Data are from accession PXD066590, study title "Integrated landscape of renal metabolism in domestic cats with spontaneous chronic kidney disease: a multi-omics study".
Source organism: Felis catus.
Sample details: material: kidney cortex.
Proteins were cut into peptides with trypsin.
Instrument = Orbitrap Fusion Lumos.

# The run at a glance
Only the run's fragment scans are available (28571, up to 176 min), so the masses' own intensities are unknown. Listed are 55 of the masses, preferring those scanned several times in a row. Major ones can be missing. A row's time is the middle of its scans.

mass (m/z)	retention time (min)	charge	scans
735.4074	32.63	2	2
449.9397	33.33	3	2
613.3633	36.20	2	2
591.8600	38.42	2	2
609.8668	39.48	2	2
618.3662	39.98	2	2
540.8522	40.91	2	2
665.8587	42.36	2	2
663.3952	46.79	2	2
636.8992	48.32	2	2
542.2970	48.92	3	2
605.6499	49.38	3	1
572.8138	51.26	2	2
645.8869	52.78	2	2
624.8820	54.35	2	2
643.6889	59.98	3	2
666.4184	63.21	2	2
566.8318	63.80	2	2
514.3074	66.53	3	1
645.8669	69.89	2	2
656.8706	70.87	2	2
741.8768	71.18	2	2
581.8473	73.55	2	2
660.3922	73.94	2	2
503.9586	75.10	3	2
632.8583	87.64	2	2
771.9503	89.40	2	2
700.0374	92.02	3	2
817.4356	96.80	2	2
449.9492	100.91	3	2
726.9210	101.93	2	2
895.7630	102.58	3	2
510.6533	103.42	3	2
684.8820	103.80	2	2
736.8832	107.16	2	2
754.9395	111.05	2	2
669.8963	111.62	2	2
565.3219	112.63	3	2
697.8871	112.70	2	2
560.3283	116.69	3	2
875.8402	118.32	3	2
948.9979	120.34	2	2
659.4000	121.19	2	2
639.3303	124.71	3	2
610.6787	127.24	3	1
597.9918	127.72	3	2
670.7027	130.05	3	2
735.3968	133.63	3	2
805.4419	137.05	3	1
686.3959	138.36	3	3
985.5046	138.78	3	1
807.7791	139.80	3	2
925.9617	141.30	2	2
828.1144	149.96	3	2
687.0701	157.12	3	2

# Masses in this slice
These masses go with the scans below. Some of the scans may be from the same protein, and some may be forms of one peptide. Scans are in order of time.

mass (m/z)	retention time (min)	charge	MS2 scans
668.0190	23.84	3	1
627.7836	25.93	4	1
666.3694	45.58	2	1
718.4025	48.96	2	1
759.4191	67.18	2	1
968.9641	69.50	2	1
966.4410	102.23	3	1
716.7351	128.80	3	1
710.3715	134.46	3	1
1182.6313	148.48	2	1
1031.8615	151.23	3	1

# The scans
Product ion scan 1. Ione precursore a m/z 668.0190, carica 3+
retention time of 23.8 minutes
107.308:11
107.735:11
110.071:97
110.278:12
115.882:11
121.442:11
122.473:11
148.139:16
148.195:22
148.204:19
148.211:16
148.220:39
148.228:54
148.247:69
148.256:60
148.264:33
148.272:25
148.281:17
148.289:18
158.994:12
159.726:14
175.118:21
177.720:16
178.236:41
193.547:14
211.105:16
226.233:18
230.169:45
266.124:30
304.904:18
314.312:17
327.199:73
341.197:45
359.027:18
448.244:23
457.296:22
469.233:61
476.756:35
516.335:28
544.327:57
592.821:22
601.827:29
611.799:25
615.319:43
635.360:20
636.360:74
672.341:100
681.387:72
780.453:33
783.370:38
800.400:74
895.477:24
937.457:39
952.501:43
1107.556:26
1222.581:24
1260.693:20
Labelled peaks:
ion	m/z
y6	672.341
immonium H	110.071
y7	800.400
b4	681.387
y8++	469.233
b3	544.327
b4++	341.197
whole tag	230.169
b7	952.501
y5	615.319
y8	937.457
y7-NH3	783.370
b7++	476.756
b5	780.453
int HQ	266.124
b9++	601.827
a3	516.335
y10	1107.556
y11++	611.799
y11	1222.581
b6	895.477
b6++	448.244
b2	457.296
b9-H2O++	592.821
y1	175.118
Proposed sequence: [+229.1629]-LNSHVN[+0.9840]GLHQGPQTNR
Reliability: confident, 99%
Runners-up: none in contention
Source protein: Glucose-6-phosphate 1-dehydrogenase (G6PD, A0ABI7VT67)

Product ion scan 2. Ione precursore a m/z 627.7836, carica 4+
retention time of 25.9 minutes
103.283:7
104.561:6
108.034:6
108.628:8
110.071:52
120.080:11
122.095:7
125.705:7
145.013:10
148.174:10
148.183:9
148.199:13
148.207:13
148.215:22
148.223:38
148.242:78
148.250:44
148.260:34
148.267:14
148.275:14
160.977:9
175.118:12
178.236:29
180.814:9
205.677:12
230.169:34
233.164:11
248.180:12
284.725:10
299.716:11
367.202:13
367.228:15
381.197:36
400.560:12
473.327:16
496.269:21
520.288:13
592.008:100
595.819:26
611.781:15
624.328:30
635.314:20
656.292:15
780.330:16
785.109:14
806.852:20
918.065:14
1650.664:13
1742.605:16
Labelled peaks:
ion	m/z
immonium H	110.071
b4++	381.197
whole tag	230.169
b3	624.328
b2	496.269
y5-CH4SO	635.314
b10++	780.330
prec-CH4SO++++	611.781
b1	367.228
y4-CH4SO	520.288
y1	175.118
Proposed sequence: [+229.1629]-HEQHAWDHC[+57.0215]EHLDYVM[+15.9949]R
Reliability: probable, 90%
Runners-up: none in contention
Source protein: NADH dehydrogenase [ubiquinone] 1 beta subcomplex subunit 7 (NDUFB7, A0ABI8AS26)

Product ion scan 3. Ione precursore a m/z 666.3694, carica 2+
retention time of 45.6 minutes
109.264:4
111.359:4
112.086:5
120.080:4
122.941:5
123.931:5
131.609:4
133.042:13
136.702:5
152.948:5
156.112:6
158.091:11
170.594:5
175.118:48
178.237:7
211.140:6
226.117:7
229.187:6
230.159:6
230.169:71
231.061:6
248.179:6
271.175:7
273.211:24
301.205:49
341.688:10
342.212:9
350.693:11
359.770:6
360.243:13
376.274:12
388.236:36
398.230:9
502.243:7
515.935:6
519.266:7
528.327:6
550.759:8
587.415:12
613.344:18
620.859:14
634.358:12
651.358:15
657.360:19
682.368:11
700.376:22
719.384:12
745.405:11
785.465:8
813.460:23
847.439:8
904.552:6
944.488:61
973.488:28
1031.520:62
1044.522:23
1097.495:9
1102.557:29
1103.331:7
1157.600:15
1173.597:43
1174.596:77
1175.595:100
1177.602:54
Labelled peaks:
ion	m/z
whole tag	230.169
y9	1031.520
y8	944.488
b1	301.205
y1	175.118
b2	388.236
b7	973.488
a1	273.211
b8	1044.522
b6	813.460
b5	700.376
prec-H2O++	657.360
b4	613.344
b9	1157.600
a2	360.243
immonium C(cam)	133.042
y6	719.384
y1-NH3	158.091
b5-H2O	682.368
y3-NH3	342.212
y7	847.439
a6	785.465
y2-NH3	271.175
int PQ	226.117
y4	519.266
y4-NH3	502.243
immonium R-NH3	112.086
Proposed sequence: [+229.1629]-ASPQSLC[+57.0215]ALR
Reliability: confident, 99%
Runners-up: none in contention
Source protein: Alpha-2-macroglobulin (A2M, A0ABI7YCN6)

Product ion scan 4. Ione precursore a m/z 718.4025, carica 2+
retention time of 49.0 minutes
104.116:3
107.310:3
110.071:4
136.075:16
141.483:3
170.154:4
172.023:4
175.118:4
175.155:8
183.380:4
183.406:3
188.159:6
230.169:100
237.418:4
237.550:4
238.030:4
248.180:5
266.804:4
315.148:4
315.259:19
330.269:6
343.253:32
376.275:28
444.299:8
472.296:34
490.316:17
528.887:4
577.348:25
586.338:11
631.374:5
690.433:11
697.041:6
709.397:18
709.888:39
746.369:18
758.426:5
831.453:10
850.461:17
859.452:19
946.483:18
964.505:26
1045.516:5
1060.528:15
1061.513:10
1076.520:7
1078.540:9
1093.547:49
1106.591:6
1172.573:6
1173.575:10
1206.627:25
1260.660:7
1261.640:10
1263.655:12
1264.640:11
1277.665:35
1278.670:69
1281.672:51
Labelled peaks:
ion	m/z
whole tag	230.169
y7	1093.547
prec-NH3++	709.888
b2	472.296
b1	343.253
y1	376.275
y6	964.505
y3	577.348
b5	859.452
a1	315.259
b4	746.369
prec-H2O++	709.397
b6	946.483
y5	850.461
y2	490.316
b7	1060.528
y4	690.433
b3	586.338
a5	831.453
a2	444.299
y7-NH3	1076.520
Proposed sequence: [+229.1629]-IENC[+57.0215]LSNK[+229.1629]
Reliability: confident, 99%
Runners-up: none in contention
Source protein: Alpha-2-macroglobulin (A2M, A0ABI7YCN6)

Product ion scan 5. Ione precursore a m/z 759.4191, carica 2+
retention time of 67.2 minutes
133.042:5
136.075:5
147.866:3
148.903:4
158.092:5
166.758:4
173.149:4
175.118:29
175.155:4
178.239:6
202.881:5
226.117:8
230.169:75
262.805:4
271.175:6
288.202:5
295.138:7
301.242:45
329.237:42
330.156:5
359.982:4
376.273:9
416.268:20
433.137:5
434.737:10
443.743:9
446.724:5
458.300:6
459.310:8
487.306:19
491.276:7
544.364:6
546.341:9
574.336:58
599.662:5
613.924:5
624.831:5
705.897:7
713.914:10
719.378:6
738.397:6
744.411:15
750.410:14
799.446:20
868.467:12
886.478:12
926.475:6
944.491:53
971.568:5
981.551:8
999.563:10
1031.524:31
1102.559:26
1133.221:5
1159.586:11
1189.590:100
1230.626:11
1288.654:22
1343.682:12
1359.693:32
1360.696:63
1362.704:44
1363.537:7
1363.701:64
Against scan 3, the neutral mass is about 186.10 Da heavier. The peaks in common include that scan's y1, y6, y8 and y9. Moved by the same mass: scan 3's b1 to 487.306 (b3 here), b2 to 574.336 (b4 here), b4 to 799.446 (b6 here), b5 to 886.478 (b7 here), b6 to 999.563 (b8 here).
Labelled peaks:
ion	m/z
y11	1189.590
whole tag	230.169
b4	574.336
y8	944.491
a1	301.242
b1	329.237
y9	1031.524
y1	175.118
y10	1102.559
b6	799.446
b2	416.268
b3	487.306
prec-H2O++	750.410
b7	886.478
b7-H2O	868.467
b9	1159.586
b10	1230.626
b8	999.563
a4	546.341
b8-H2O	981.551
int PQ	226.117
a3	459.310
y6	719.378
y2-NH3	271.175
y8-H2O	926.475
y2	288.202
a8	971.568
immonium C(cam)	133.042
y1-NH3	158.092
Proposed sequence: [+229.1629]-VSASPQSLC[+57.0215]ALR
Reliability: confident, 99%
Runners-up: none in contention
Source protein: Alpha-2-macroglobulin (A2M, A0ABI7YCN6)

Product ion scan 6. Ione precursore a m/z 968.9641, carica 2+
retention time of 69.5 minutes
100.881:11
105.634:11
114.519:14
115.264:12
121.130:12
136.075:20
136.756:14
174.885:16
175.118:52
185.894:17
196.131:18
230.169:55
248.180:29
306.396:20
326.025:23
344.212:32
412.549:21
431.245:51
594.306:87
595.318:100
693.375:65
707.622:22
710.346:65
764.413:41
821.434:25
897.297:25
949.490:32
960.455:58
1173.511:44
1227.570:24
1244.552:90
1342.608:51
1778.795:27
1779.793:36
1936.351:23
Labelled peaks:
ion	m/z
y5	595.318
y11	1244.552
b3	594.306
b4	693.375
y6	710.346
prec-NH3++	960.455
whole tag	230.169
y1	175.118
b10	1342.608
b2	431.245
y10	1173.511
b5	764.413
b7	949.490
b1	344.212
b6	821.434
immonium Y	136.075
Proposed sequence: [+229.1629]-NSYVAGQYDDVASYR
Reliability: confident, 99%
Runners-up: none in contention
Source protein: Glucose-6-phosphate 1-dehydrogenase (G6PD, A0ABI7VT67)

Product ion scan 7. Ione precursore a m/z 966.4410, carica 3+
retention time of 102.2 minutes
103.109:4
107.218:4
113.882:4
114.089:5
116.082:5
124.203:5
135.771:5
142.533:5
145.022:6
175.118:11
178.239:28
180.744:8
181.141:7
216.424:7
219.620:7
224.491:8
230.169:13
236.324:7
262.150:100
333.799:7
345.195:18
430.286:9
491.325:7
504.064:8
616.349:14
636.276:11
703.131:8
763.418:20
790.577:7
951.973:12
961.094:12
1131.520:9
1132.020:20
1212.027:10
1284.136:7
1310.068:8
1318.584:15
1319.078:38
Labelled peaks:
ion	m/z
y2	262.150
b21++ 13C	1319.078
b18++ 13C	1132.020
b5	763.418
b1	345.195
b21++	1318.584
b4	616.349
whole tag	230.169
b15++	951.973
y5	636.276
y1	175.118
a2	430.286
b18++	1131.520
b21-NH3++	1310.068
Proposed sequence: [+229.1629]-DLTGFPASLNQREEDDEDC[+57.0215]VN[+0.9840]SR
Reliability: possible, 40%
Runners-up: none in contention
Source protein: Alpha-2-macroglobulin (A2M, A0ABI7YCN6), if the peptide is right

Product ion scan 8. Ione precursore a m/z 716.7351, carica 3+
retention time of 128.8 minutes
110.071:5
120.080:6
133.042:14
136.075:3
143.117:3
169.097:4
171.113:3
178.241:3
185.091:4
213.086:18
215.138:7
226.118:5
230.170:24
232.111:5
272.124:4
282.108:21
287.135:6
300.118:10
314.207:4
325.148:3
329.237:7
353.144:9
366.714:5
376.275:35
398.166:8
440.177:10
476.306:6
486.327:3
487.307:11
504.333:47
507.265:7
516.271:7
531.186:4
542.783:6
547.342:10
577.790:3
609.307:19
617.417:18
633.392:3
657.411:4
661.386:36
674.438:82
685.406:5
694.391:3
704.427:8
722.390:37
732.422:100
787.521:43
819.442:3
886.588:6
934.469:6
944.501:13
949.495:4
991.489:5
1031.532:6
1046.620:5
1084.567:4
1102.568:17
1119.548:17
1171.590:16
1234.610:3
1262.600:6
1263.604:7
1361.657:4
Labelled peaks:
ion	m/z
b5	732.422
y4	674.438
y2	504.333
y5	787.521
b4	661.386
y1	376.275
whole tag	230.170
int PDS-H2O	282.108
y3	617.417
int PD	213.086
b9	1102.568
immonium C(cam)	133.042
b7	944.501
y2-NH3	487.307
b3	547.342
int PDS	300.118
a5	704.427
int NAPD	398.166
b10 13C	1263.604
b1	329.237
b2	476.306
immonium F	120.080
b8	1031.532
b10	1262.600
y6	886.588
y7	1046.620
b11	1361.657
b9-H2O	1084.567
int PDSAC[+57.0215]	531.186
int PD-CO	185.091
y4-NH3	657.411
int AP	169.097
int IG	171.113
int IG-CO	143.117
a4	633.392
a10	1234.610
Proposed sequence: [+229.1629]-VFANAPDSAC[+57.0215]VIGLQK[+229.1629]
Reliability: confident, 99%
Runners-up: none in contention
Source protein: ATP-dependent 6-phosphofructokinase (PFKL, A0ABI7XWV2)

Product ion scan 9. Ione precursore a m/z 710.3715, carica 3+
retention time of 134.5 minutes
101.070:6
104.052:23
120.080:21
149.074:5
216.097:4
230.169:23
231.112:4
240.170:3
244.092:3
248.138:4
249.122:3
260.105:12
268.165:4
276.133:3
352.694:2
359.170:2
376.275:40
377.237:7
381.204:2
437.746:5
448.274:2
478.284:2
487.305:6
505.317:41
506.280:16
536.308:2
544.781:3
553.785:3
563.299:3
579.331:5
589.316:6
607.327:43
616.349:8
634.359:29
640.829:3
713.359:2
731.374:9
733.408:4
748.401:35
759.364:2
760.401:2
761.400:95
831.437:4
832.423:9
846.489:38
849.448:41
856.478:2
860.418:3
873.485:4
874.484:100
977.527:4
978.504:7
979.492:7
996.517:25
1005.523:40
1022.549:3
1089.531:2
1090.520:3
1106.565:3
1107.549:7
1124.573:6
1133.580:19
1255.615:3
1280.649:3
Labelled peaks:
ion	m/z
b6	874.484
b5	761.400
b3	607.327
y2	505.317
y5	849.448
b7	1005.523
y1	376.275
a6	846.489
y4	748.401
y3	634.359
y6	996.517
whole tag	230.169
immonium M	104.052
immonium F	120.080
b8	1133.580
b2	506.280
int MQ	260.105
y4-NH3	731.374
y5-NH3	832.423
y3-H2O	616.349
y6-NH3	979.492
b1	377.237
y7-NH3	1107.549
y6-H2O	978.504
y7	1124.573
immonium Q	101.070
y2-H2O	487.305
b3-H2O	589.316
a3	579.331
y5-H2O	831.437
a5	733.408
a7	977.527
int TN	216.097
int FT-H2O	231.112
int QF-CO	248.138
int PGI	268.165
b9	1280.649
y7-H2O	1106.565
int NE	244.092
y7-H2O++	553.785
y8	1255.615
int QF	276.133
int FT	249.122
b6-H2O	856.478
y10++	713.359
a2	478.284
Proposed sequence: [+229.1629]-FETPGIMQFTNEEK[+229.1629]
Reliability: confident, 99%
Runners-up: none in contention
Source protein: 2-oxoglutarate dehydrogenase complex component E1 (OGDH, A0ABI7XT75)

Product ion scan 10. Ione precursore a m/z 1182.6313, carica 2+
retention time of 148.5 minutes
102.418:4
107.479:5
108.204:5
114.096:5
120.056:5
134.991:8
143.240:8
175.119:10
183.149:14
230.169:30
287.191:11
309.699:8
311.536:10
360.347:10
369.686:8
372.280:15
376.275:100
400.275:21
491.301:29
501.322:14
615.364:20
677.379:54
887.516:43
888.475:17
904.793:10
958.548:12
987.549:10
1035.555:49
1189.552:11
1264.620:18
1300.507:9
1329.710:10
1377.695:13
Labelled peaks:
ion	m/z
y6	677.379
y10	1035.555
whole tag	230.169
b2	400.275
b4	615.364
y13	1264.620
b6	888.475
a2	372.280
b3	501.322
y14	1377.695
b1	287.191
b11	1329.710
y1	175.119
b7	987.549
Proposed sequence: [+229.1629]-GITNLC[+57.0215]VIGGDGSLTGANIFR
Reliability: confident, 99%
Runners-up: none in contention
Source protein: ATP-dependent 6-phosphofructokinase (PFKL, A0ABI7XWV2)

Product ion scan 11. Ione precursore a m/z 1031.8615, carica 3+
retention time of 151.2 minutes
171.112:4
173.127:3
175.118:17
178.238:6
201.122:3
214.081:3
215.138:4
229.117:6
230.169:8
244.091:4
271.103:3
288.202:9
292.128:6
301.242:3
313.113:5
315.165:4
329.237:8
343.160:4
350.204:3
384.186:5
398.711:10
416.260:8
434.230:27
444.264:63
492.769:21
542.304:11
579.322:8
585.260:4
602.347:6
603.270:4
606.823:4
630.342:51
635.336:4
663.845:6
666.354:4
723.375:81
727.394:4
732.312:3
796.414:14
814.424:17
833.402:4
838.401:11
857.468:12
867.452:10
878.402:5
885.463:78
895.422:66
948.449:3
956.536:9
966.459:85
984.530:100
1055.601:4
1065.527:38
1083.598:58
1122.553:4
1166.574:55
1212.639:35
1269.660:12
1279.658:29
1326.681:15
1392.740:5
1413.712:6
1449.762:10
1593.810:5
Labelled peaks:
ion	m/z
y1	175.118
b1	329.237
whole tag	230.169
a1	301.242
Proposed sequence: [+229.1629]-VSSPAPPSPPERASAGILSMTC[+57.0215]WPRGR
Reliability: unlikely, 35%
Runners-up: none in contention

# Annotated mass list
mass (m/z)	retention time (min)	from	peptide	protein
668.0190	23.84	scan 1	[+229.1629]-LNSHVN[+0.9840]GLHQGPQTNR	G6PD
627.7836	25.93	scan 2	[+229.1629]-HEQHAWDHC[+57.0215]EHLDYVM[+15.9949]R	NDUFB7
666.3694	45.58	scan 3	[+229.1629]-ASPQSLC[+57.0215]ALR	A2M
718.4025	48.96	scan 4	[+229.1629]-IENC[+57.0215]LSNK[+229.1629]	A2M
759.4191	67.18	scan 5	[+229.1629]-VSASPQSLC[+57.0215]ALR	A2M
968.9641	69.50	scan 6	[+229.1629]-NSYVAGQYDDVASYR	G6PD
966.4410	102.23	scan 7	[+229.1629]-DLTGFPASLNQREEDDEDC[+57.0215]VN[+0.9840]SR (only a guess)	A2M, if the peptide is right
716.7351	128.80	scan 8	[+229.1629]-VFANAPDSAC[+57.0215]VIGLQK[+229.1629]	PFKL
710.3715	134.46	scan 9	[+229.1629]-FETPGIMQFTNEEK[+229.1629]	OGDH
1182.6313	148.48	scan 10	[+229.1629]-GITNLC[+57.0215]VIGGDGSLTGANIFR	PFKL
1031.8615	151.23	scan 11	[+229.1629]-VSSPAPPSPPERASAGILSMTC[+57.0215]WPRGR (only a guess)	-

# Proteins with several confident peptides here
- Scans 1 and 6: 2 peptides of Glucose-6-phosphate 1-dehydrogenase (G6PD, A0ABI7VT67). These scans cover residues 145-159 and 161-176 of its 691 residues.
- Scans 3, 4 and 5: 3 peptides of Alpha-2-macroglobulin (A2M, A0ABI7YCN6). These scans cover residues 549-556 and 576-587 of its 1464 residues. Scan 7 may belong here too.
- Scans 8 and 10: 2 peptides of ATP-dependent 6-phosphofructokinase (PFKL, A0ABI7XWV2). These scans cover residues 109-129 and 736-751 of its 817 residues.